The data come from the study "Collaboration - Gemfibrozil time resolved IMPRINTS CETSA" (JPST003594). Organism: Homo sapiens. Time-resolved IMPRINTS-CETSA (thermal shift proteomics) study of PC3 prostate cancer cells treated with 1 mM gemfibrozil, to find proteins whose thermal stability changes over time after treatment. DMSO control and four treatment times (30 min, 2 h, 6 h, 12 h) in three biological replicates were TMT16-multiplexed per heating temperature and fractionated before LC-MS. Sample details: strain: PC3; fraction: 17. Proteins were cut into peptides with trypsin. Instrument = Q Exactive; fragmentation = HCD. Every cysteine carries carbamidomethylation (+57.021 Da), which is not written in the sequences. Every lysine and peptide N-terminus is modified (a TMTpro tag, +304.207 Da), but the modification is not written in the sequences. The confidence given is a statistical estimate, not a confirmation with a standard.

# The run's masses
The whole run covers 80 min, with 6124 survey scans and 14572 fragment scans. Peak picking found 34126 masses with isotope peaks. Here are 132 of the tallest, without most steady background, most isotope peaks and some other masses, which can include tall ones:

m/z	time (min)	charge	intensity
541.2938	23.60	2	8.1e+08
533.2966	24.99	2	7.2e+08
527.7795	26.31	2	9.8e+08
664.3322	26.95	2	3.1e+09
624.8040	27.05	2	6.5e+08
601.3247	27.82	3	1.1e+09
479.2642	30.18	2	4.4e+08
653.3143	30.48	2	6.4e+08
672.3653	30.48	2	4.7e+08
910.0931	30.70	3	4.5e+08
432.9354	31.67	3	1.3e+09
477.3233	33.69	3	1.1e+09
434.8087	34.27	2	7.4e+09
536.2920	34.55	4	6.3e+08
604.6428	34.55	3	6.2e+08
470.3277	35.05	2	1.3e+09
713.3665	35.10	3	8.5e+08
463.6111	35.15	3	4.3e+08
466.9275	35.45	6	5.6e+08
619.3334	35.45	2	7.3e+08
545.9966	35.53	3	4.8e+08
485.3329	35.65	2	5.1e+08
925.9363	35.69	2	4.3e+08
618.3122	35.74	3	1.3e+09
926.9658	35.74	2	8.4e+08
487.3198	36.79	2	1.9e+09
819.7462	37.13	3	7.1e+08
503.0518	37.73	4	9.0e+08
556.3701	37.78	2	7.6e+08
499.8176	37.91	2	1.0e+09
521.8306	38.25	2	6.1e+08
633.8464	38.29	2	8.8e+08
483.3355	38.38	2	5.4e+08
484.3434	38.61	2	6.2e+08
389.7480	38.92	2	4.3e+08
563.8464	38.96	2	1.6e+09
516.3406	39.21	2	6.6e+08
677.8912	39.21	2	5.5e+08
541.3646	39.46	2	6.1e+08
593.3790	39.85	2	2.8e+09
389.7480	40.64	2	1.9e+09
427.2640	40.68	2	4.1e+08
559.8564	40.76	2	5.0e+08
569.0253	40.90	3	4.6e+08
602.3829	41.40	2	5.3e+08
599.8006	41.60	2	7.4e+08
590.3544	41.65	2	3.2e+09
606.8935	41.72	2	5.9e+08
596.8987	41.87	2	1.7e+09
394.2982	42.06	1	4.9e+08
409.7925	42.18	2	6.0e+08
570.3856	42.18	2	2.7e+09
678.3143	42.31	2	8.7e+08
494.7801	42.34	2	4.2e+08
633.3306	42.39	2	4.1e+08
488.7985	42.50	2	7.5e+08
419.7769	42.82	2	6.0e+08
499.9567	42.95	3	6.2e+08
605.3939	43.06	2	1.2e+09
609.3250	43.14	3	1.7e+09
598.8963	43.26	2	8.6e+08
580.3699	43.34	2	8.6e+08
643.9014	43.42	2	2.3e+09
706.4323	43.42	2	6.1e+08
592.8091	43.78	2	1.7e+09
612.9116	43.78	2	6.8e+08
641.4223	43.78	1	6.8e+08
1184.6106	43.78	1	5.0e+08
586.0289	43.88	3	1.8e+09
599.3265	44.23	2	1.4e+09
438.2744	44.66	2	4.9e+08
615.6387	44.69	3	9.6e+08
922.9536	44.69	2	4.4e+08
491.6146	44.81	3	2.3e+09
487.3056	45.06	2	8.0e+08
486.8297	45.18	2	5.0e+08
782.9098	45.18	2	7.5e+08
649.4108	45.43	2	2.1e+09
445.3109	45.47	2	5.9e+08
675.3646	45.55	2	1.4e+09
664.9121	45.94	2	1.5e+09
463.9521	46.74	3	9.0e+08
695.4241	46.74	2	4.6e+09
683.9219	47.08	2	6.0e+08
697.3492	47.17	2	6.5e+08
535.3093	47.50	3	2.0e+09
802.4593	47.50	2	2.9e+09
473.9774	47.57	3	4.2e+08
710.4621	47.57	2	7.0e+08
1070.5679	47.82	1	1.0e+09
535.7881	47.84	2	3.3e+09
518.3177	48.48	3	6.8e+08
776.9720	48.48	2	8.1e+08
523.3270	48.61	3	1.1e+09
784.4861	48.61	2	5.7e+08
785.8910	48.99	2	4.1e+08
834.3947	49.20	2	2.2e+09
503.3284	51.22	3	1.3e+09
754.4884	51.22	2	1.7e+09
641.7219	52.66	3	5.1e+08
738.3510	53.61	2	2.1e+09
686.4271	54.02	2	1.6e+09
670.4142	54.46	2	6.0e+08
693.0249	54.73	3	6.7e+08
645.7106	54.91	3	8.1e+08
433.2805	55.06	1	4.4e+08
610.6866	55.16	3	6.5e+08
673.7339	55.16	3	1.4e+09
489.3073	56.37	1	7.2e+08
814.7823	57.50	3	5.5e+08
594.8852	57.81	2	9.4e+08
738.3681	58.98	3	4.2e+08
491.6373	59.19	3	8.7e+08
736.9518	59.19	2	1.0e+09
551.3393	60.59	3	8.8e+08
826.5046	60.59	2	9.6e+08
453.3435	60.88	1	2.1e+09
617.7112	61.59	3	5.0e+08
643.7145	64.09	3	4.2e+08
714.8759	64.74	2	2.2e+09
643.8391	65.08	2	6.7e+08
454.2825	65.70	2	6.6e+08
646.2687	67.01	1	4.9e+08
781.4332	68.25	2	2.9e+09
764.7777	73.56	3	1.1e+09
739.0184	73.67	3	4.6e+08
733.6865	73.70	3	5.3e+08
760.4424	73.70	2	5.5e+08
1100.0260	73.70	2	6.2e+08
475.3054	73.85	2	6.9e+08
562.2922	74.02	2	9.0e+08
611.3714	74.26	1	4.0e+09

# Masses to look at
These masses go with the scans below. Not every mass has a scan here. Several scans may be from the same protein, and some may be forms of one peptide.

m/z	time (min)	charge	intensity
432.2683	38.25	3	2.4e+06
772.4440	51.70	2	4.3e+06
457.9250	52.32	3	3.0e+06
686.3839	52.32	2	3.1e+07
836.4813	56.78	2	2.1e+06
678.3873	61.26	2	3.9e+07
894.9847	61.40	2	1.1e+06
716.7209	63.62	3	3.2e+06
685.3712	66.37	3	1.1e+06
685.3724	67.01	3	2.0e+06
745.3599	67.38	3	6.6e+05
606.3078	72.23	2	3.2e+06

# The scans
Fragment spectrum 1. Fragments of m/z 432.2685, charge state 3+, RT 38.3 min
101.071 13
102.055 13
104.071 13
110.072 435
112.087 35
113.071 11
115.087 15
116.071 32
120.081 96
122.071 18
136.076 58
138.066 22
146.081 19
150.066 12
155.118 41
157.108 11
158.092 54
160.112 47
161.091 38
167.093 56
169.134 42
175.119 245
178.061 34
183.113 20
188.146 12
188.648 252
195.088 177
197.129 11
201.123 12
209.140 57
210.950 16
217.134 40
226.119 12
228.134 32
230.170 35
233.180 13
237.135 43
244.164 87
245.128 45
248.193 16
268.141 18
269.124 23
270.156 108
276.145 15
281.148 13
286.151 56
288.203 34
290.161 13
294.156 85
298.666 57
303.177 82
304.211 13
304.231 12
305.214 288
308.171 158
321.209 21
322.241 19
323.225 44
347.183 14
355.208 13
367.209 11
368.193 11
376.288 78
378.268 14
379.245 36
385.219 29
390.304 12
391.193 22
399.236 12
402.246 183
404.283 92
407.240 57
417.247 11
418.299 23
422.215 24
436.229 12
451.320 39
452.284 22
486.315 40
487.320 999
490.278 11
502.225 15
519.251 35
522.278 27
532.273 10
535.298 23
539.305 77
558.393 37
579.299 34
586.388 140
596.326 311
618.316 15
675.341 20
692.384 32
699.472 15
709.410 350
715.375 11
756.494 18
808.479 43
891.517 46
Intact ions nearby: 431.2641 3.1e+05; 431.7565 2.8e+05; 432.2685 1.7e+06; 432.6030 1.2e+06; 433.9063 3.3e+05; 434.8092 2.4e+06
Candidate peptides:
  VT[-18.0106]VLGHVQR 90%
From: ATP-dependent 6-phosphofructokinase, liver type (PFKL, P17858) (or a close relative)
Assigned peaks: 101.071: imm Q; 110.072: imm H; 112.087: imm R-NH3; 155.118: int T[-18.0106]V-CO; 157.108: y1-H2O; 158.092: y1-NH3; 167.093: int GH-CO; 175.119: y1; 183.113: int T[-18.0106]V; 195.088: int GH; 209.140: int HV-CO; 228.134: int VQ; 237.135: int HV; 270.156: y4 2+; 286.151: y2-NH3; 294.156: int GHV; 298.666: y5 2+; 303.177: y2; 305.214: cleaved tag; 308.171: int LGH; 355.208: y6 2+; 376.288: a1; 385.219: y3-NH3; 402.246: y3; 404.283: b1; 407.240: int VLGH; 422.215: int GHVQ; 487.320: b2; 522.278: y4-NH3; 539.305: y4; 558.393: a3; 579.299: y5-NH3; 586.388: b3; 596.326: y5; 692.384: y6-NH3; 699.472: b4; 709.410: y6; 756.494: b5; 808.479: y7; 891.517: y8

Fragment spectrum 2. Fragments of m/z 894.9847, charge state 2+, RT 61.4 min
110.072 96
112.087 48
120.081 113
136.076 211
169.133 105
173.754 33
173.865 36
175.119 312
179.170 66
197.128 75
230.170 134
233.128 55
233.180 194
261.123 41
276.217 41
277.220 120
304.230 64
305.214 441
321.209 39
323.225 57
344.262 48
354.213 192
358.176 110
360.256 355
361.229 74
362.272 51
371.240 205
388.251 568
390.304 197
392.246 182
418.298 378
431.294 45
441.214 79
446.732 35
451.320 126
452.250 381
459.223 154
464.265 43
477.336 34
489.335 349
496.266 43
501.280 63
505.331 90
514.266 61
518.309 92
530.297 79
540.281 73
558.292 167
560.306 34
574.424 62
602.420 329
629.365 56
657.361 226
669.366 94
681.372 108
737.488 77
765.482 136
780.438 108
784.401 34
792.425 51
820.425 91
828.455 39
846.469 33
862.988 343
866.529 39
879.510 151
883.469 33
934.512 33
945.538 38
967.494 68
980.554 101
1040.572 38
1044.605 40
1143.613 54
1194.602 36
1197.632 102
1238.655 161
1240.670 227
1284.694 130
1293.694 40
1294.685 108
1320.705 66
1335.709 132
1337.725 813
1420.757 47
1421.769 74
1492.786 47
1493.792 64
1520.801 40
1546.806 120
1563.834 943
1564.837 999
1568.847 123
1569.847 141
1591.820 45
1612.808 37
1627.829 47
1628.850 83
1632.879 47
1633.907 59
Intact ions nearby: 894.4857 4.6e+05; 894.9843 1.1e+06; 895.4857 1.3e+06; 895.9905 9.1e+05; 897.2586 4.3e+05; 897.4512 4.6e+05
Candidate peptides:
  M[+15.9949]PPYTVVYFPVR 99%
From: Glutathione S-transferase P (GSTP1, P09211)
Assigned peaks: 112.087: imm R-NH3; 120.081: imm F; 136.076: imm Y; 175.119: y1; 305.214: cleaved tag; 354.213: y3-NH3; 358.176: int PPY; 371.240: y3; 452.250: b1; 459.223: int PPYT; 501.280: y4-NH3; 518.309: y4; 558.292: int PPYTV; 560.306: int PYTVV; 657.361: int PPYTVV; 669.366: y11 2+; 681.372: y5; 780.438: y6; 846.469: b5-CH4SO; 862.988: precursor-CH4SO 2+; 879.510: y7; 945.538: b6-CH4SO; 980.554: y8; 1044.605: b7-CH4SO; 1143.613: y9; 1240.670: y10; 1320.705: y11-NH3; 1337.725: y11

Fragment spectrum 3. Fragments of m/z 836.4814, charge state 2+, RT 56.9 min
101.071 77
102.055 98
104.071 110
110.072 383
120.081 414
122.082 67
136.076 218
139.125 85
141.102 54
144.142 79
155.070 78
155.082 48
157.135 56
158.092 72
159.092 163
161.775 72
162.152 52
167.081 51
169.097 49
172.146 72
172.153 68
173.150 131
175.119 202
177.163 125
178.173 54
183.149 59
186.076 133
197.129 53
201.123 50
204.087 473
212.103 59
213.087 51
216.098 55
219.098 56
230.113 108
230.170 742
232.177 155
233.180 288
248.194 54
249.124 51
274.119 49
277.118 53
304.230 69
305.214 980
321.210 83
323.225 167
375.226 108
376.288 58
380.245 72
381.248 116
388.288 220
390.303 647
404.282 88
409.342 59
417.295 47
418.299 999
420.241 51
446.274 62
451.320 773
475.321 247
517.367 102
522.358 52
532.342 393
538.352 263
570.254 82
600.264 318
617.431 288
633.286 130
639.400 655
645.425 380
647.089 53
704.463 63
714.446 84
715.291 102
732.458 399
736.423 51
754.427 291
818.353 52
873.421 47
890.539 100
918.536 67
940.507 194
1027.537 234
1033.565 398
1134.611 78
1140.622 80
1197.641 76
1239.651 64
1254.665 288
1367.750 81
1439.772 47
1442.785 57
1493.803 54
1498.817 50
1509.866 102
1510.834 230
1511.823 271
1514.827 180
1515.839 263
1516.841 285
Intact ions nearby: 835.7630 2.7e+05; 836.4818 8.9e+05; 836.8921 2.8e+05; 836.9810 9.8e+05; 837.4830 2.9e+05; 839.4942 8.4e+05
Candidate peptides:
  IGGLSWDTSK 99%
From: Heterogeneous nuclear ribonucleoprotein D-like (HNRNPDL, O14979)
Assigned peaks: 159.092: imm W; 305.214: cleaved tag; 390.303: a1; 418.299: b1; 451.320: y1; 475.321: b2; 532.342: b3; 538.352: y2; 617.431: a4; 639.400: y3; 645.425: b4; 704.463: a5; 714.446: b5-H2O; 732.458: b5; 736.423: y4-H2O; 754.427: y4; 890.539: a6; 918.536: b6; 940.507: y5; 1027.537: y6; 1033.565: b7; 1134.611: b8; 1140.622: y7; 1197.641: y8; 1254.665: y9

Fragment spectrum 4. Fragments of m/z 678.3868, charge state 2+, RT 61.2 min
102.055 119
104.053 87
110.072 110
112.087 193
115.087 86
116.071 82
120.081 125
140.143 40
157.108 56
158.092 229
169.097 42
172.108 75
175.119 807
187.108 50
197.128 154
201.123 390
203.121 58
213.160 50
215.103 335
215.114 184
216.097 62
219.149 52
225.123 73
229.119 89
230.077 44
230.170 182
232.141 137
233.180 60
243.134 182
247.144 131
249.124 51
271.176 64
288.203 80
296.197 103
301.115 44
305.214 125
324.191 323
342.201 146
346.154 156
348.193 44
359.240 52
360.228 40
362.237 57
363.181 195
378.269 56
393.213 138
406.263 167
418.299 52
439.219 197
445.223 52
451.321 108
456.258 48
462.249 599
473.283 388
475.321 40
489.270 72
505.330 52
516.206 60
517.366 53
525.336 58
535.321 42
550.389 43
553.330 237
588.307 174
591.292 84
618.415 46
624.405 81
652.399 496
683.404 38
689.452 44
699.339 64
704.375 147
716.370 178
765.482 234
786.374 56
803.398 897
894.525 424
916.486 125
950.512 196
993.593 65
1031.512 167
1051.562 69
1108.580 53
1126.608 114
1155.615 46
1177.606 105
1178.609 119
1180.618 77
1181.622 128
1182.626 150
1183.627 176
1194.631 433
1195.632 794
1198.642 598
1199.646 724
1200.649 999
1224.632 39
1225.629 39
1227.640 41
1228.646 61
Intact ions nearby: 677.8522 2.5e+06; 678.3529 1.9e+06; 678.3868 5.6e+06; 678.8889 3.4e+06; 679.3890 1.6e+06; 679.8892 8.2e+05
Candidate peptides:
  TFVLEVMGR 99%
From: ATP-dependent 6-phosphofructokinase, liver type (PFKL, P17858) (or a close relative)
Assigned peaks: 102.055: imm E; 104.053: imm M; 112.087: imm R-NH3; 120.081: imm F; 157.108: y1-H2O; 158.092: y1-NH3; 175.119: y1; 215.114: y2-NH3; 232.141: y2; 305.214: cleaved tag; 324.191: int VLE-H2O; 342.201: int VLE; 346.154: y3-NH3; 360.228: int FVL; 363.181: y3; 378.269: a1; 406.263: b1; 445.223: y4-NH3; 462.249: y4; 489.270: int FVLE; 525.336: a2; 535.321: b2-H2O; 553.330: b2; 591.292: y5; 624.405: a3; 652.399: b3; 704.375: y6; 765.482: b4; 894.525: b5; 950.512: y8; 993.593: b6

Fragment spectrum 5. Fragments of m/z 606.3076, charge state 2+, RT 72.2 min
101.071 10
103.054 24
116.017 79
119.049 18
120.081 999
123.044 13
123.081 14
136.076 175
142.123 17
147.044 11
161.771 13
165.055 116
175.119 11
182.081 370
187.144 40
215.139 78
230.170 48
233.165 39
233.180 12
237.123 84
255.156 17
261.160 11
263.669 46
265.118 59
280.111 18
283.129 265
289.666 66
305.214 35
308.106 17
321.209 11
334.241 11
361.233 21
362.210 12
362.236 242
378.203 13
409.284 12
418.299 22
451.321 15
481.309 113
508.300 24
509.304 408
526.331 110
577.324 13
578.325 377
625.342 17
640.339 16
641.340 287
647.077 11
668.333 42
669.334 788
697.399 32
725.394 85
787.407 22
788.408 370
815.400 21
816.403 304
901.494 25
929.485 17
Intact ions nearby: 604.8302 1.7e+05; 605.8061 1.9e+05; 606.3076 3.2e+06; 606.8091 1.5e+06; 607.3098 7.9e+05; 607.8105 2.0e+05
Candidate peptides:
  GFCFITY 98%
From: Heterogeneous nuclear ribonucleoprotein D-like (HNRNPDL, O14979)
Assigned peaks: 120.081: imm F; 136.076: imm Y; 182.081: y1; 187.144: int IT-CO; 215.139: int IT; 233.165: int FI-CO; 261.160: int FI; 265.118: y2-H2O; 280.111: int FC-CO; 283.129: y2; 305.214: cleaved tag; 308.106: int FC; 334.241: a1; 362.236: b1; 378.203: y3-H2O; 481.309: a2; 509.304: b2; 641.340: a3; 669.334: b3; 788.408: a4; 816.403: b4; 901.494: a5; 929.485: b5

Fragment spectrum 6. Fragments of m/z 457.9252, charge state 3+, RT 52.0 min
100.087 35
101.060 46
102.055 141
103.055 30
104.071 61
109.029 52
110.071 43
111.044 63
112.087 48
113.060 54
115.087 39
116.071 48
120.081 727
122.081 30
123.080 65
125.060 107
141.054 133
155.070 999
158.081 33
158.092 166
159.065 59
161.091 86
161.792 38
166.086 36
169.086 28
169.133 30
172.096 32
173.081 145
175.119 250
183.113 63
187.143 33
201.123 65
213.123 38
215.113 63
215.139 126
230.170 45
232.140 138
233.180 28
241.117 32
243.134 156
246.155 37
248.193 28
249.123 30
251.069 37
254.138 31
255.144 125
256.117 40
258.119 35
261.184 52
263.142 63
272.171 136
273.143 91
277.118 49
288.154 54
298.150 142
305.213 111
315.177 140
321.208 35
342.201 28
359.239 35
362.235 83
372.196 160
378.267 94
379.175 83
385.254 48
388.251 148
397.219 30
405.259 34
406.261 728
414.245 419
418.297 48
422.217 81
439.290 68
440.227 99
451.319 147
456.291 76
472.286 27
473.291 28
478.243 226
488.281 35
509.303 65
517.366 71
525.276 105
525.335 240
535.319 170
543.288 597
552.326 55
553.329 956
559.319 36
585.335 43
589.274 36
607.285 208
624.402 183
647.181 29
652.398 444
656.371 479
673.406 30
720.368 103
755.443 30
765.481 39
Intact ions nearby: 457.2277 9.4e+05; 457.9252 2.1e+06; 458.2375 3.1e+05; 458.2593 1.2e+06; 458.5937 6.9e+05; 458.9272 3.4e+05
Relative to scan 4, the neutral mass is about 15.99 Da heavier. Shared peaks include that scan's b1, b2, b3, b4, y1 and y2. Moved by the same mass: that scan's y3 to 379.175, y4 to 478.243, y5 to 607.285, y6 to 720.368.
Candidate peptides:
  TFVLEVM[+15.9949]GR 99%
From: ATP-dependent 6-phosphofructokinase, liver type (PFKL, P17858) (or a close relative)
Assigned peaks: 102.055: imm E; 112.087: imm R-NH3; 120.081: imm F; 158.092: y1-NH3; 175.119: y1; 215.113: y2-NH3; 232.140: y2; 305.213: cleaved tag; 315.177: y3-CH4SO; 342.201: int VLE; 378.267: a1; 379.175: y3; 406.261: b1; 414.245: y4-CH4SO; 478.243: y4; 525.335: a2; 535.319: b2-H2O; 543.288: y5-CH4SO; 553.329: b2; 589.274: y5-H2O; 607.285: y5; 624.402: a3; 652.398: b3; 656.371: y6-CH4SO; 720.368: y6; 755.443: y7-CH4SO; 765.481: b4

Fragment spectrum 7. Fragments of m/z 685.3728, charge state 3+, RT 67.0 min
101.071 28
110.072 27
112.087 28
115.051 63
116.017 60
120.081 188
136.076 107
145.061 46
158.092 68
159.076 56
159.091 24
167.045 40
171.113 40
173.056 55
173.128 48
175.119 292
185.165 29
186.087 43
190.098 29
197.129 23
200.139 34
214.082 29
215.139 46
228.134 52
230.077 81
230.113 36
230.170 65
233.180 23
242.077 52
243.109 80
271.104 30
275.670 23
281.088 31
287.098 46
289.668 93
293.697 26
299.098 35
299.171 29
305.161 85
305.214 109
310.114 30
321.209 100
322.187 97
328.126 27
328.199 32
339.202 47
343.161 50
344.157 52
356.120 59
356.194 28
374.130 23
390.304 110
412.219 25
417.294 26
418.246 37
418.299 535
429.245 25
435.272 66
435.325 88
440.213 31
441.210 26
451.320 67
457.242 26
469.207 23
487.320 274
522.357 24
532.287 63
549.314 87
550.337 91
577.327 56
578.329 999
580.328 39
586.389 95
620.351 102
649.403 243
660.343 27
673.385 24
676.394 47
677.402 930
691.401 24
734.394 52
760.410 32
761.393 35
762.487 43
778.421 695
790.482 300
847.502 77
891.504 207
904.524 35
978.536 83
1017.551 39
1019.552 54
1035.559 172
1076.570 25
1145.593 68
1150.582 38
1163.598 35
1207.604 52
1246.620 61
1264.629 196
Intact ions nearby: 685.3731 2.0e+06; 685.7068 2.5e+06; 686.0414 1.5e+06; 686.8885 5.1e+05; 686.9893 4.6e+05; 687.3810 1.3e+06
Candidate peptides:
  LCVIGGDGSLTGANLFR 50%
  LCVIGGDGSLTGANIFR 50%
From: ATP-dependent 6-phosphofructokinase, liver type (PFKL, P17858) (or a close relative)
Assigned peaks for the first candidate: 112.087: imm R-NH3; 115.051: int GG; 120.081: imm F; 145.061: int GS; 158.092: y1-NH3; 159.076: int TG; 171.113: int IG; 173.056: int GD; 175.119: y1; 186.087: int AN; 197.129: int LT-H2O; 200.139: int NL-CO; 215.139: int LT; 228.134: int NL; 230.077: int GGD; 230.113: int TGA; 243.109: int GAN; 287.098: int GGDG; 299.171: int ANL; 305.161: y2-NH3; 305.214: cleaved tag; 322.187: y2; 343.161: int IGGD; 344.157: int TGAN; 356.194: int GANL; 390.304: a1; 418.246: y3-NH3; 418.299: b1; 435.272: y3; 532.287: y4-NH3; 549.314: y4; 550.337: a2; 578.329: b2; 620.351: y5; 649.403: a3; 660.343: y6-NH3; 677.402: b3; 760.410: y7-H2O; 761.393: y7-NH3; 762.487: a4; 778.421: y7; 790.482: b4; 847.502: b5; 891.504: y8; 904.524: b6; 978.536: y9; 1017.551: y10-H2O; 1019.552: b7; 1035.559: y10; 1076.570: b8; 1145.593: b9-H2O; 1150.582: y11; 1163.598: b9; 1207.604: y12; 1246.620: y13-H2O; 1264.629: y13

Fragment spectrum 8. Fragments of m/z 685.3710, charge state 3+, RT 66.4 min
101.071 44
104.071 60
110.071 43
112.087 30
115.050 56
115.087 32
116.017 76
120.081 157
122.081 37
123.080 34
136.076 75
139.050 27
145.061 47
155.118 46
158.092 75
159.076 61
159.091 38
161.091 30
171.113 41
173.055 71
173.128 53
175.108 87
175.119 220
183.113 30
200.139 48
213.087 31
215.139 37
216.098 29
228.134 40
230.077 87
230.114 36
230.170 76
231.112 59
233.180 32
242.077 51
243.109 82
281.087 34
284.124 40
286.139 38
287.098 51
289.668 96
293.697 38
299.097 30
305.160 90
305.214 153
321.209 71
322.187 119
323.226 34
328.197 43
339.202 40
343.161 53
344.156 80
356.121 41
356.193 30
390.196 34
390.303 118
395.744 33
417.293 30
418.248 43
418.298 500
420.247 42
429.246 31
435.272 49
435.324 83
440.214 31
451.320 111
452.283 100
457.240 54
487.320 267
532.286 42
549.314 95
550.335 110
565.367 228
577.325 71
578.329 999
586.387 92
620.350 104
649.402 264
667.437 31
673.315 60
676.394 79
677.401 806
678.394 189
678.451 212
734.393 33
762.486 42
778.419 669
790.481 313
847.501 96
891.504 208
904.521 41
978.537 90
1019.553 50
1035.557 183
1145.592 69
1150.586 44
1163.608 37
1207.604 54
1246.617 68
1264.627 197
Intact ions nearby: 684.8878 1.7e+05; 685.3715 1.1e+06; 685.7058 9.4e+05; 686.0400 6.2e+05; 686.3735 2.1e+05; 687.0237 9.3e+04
Candidate peptides:
  LCVIGGDGSLTGANLFR 50%
  LCVIGGDGSLTGANIFR 50%
From: ATP-dependent 6-phosphofructokinase, liver type (PFKL, P17858) (or a close relative)
Assigned peaks for the first candidate: 112.087: imm R-NH3; 115.050: int GG; 120.081: imm F; 145.061: int GS; 158.092: y1-NH3; 159.076: int TG; 171.113: int IG; 173.055: int GD; 175.119: y1; 200.139: int NL-CO; 215.139: int LT; 228.134: int NL; 230.077: int GGD; 230.114: int TGA; 243.109: int GAN; 287.098: int GGDG; 305.160: y2-NH3; 305.214: cleaved tag; 322.187: y2; 343.161: int IGGD; 344.156: int TGAN; 356.193: int GANL; 390.303: a1; 418.248: y3-NH3; 418.298: b1; 435.272: y3; 532.286: y4-NH3; 549.314: y4; 550.335: a2; 578.329: b2; 620.350: y5; 649.402: a3; 677.401: b3; 762.486: a4; 778.419: y7; 790.481: b4; 847.501: b5; 891.504: y8; 904.521: b6; 978.537: y9; 1019.553: b7; 1035.557: y10; 1145.592: b9-H2O; 1150.586: y11; 1163.608: b9; 1207.604: y12; 1246.617: y13-H2O; 1264.627: y13

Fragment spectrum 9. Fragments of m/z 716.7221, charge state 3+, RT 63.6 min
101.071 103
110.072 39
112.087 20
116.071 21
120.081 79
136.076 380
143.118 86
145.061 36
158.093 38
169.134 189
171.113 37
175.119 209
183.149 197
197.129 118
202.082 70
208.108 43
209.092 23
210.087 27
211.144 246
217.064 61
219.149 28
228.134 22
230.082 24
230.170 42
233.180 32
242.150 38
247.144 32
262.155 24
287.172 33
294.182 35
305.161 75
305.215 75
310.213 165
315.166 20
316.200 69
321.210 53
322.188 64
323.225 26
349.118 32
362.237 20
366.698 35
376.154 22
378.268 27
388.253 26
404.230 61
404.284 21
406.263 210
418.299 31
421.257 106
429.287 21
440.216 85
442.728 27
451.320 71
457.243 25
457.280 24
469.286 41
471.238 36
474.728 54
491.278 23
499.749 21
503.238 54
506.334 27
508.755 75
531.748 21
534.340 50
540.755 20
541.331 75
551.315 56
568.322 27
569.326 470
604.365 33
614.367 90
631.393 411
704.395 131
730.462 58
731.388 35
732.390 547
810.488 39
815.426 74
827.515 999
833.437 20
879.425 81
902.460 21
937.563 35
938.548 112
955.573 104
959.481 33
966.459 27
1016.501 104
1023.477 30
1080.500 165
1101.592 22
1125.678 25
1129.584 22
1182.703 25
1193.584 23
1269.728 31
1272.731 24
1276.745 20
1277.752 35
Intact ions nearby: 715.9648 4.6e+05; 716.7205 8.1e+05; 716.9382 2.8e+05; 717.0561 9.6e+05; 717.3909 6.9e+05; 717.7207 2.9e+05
Candidate peptides:
  TYYM[+15.9949]SGGLQPVPIVFR 99%
From: Pyruvate dehydrogenase E1 component subunit beta, mitochondrial (PDHB, P11177)
Assigned peaks: 101.071: imm Q; 112.087: imm R-NH3; 120.081: imm F; 136.076: imm Y; 143.118: int GL-CO; 145.061: int SG; 158.093: y1-NH3; 169.134: int PV-CO; 171.113: int GL; 175.119: y1; 183.149: int PI-CO; 197.129: int PV; 202.082: int SGG; 211.144: int PI; 219.149: int VF-CO; 228.134: int GGL; 242.150: int LQ; 247.144: int VF; 294.182: int PVP; 305.161: y2-NH3; 305.215: cleaved tag; 310.213: int VPI; 315.166: int SGGL; 316.200: y5 2+; 322.188: y2; 349.118: int M[+15.9949]SGG; 378.268: a1; 404.230: y3-NH3; 406.263: b1; 421.257: y3; 457.280: int PIVF; 506.334: int PVPIV; 534.340: y4; 541.331: a2; 551.315: b2-H2O; 569.326: b2; 614.367: y5-NH3; 631.393: y5; 704.395: a3; 730.462: y6; 732.390: b3; 810.488: y7-NH3; 815.426: b4-CH4SO; 827.515: y7; 879.425: b4; 902.460: b5-CH4SO; 938.548: y8-NH3; 955.573: y8; 959.481: b6-CH4SO; 966.459: b5; 1016.501: b7-CH4SO; 1023.477: b6; 1080.500: b7; 1125.678: y10; 1129.584: b8-CH4SO; 1182.703: y11; 1193.584: b8; 1269.728: y12

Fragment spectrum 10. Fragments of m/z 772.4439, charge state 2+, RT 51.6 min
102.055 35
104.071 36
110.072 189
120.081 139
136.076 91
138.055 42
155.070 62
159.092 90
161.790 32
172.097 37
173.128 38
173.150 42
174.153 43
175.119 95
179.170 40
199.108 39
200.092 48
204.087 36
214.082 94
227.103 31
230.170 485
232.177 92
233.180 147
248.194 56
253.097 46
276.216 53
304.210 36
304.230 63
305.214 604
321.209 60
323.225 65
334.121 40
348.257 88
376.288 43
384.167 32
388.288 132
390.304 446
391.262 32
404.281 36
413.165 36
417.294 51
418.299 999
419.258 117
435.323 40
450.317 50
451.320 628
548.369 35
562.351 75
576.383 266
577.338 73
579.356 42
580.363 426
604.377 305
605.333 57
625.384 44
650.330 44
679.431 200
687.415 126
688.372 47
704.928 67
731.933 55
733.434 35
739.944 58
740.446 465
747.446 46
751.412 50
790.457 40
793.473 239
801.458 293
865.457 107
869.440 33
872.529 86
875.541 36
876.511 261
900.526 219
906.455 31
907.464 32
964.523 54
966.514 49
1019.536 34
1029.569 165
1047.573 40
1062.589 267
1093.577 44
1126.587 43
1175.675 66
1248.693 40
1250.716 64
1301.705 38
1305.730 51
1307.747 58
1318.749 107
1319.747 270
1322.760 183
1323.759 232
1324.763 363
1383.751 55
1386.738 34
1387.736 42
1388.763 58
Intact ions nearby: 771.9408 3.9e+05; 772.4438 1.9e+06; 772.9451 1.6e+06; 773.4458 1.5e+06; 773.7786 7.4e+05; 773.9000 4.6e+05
Candidate peptides:
  LWM[+15.9949]NVEK 99%
From: CUB domain-containing protein 1 (CDCP1, Q9H5V8)
Assigned peaks: 102.055: imm E; 159.092: imm W; 305.214: cleaved tag; 390.304: a1; 418.299: b1; 451.320: y1; 562.351: y2-H2O; 576.383: a2; 580.363: y2; 604.377: b2; 679.431: y3; 687.415: b3-CH4SO; 740.446: precursor-CH4SO 2+; 751.412: b3; 793.473: y4; 801.458: b4-CH4SO; 865.457: b4; 876.511: y5-CH4SO; 900.526: b5-CH4SO; 964.523: b5; 1029.569: b6-CH4SO; 1062.589: y6-CH4SO; 1093.577: b6; 1126.587: y6

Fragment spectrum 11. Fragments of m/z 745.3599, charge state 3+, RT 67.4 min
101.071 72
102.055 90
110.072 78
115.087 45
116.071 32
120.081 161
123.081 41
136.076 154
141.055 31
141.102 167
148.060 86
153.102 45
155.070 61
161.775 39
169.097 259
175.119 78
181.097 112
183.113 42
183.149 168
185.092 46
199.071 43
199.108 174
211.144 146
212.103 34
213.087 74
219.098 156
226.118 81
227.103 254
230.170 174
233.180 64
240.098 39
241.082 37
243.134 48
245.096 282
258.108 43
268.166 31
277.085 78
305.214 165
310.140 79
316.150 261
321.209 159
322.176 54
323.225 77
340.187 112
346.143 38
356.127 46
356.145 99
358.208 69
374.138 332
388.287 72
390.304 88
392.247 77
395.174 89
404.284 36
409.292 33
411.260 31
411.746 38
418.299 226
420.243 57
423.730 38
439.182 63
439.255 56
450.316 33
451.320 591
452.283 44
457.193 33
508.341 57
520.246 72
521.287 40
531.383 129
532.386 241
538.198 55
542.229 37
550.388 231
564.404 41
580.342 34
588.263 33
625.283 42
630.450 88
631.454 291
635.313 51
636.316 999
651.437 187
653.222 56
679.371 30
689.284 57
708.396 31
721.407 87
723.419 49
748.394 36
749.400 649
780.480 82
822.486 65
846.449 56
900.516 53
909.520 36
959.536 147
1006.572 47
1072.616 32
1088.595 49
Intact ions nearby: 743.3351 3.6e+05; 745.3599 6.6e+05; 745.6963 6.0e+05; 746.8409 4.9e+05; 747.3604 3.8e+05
Candidate peptides:
  DTDIPLLN[+0.9840]TQEPM[+15.9949]EPAE 70%
  DTDIPLLNTQ[+0.9840]EPM[+15.9949]EPAE 20%
From: CUB domain-containing protein 1 (CDCP1, Q9H5V8)
Assigned peaks for the first candidate: 101.071: imm Q; 102.055: imm E; 148.060: y1; 219.098: y2; 305.214: cleaved tag; 316.150: y3; 356.127: int EPM[+15.9949]-H2O; 374.138: int EPM[+15.9949]; 392.247: a1; 420.243: b1; 439.255: int DIPL; 521.287: b2; 542.229: int PM[+15.9949]EPA; 625.283: y6-CH4SO; 636.316: b3; 689.284: y6; 721.407: a4; 749.400: b4; 846.449: b5; 959.536: b6; 1072.616: b7

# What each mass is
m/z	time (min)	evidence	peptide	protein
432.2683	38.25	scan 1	VT[-18.0106]VLGHVQR	PFKL (or a close relative)
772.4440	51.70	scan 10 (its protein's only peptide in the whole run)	LWM[+15.9949]NVEK	CDCP1 (rests on one peptide)
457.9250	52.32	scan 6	TFVLEVM[+15.9949]GR	PFKL (or a close relative)
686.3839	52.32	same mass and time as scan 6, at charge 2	TFVLEVM[+15.9949]GR	PFKL (or a close relative)
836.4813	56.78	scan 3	IGGLSWDTSK	HNRNPDL
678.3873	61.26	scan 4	TFVLEVMGR	PFKL (or a close relative)
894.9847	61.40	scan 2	M[+15.9949]PPYTVVYFPVR	GSTP1
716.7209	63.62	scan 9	TYYM[+15.9949]SGGLQPVPIVFR	PDHB
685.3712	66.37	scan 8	LCVIGGDGSLTGANLFR (I or L uncertain)	PFKL (or a close relative)
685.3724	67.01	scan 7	LCVIGGDGSLTGANLFR (I or L uncertain)	PFKL (or a close relative)
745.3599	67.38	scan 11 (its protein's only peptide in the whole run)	DTDIPLLN[+0.9840]TQEPM[+15.9949]EPAE (uncertain)	CDCP1 (rests on one peptide)
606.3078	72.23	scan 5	GFCFITY	HNRNPDL

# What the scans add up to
- Scans 1, 4, 6, 7 and 8: 3 peptides of ATP-dependent 6-phosphofructokinase, liver type (PFKL, P17858). These scans cover residues 113-129, 202-210 and 293-301 of its 780 residues. Each could also come from a close relative.
- Scans 3 and 5: 2 peptides of Heterogeneous nuclear ribonucleoprotein D-like (HNRNPDL, O14979). These scans cover residues 152-161 and 275-281 of its 420 residues.
- Scans 10 and 11: 2 peptides of CUB domain-containing protein 1 (CDCP1, Q9H5V8). These scans cover residues 407-413 and 820-836 of its 836 residues.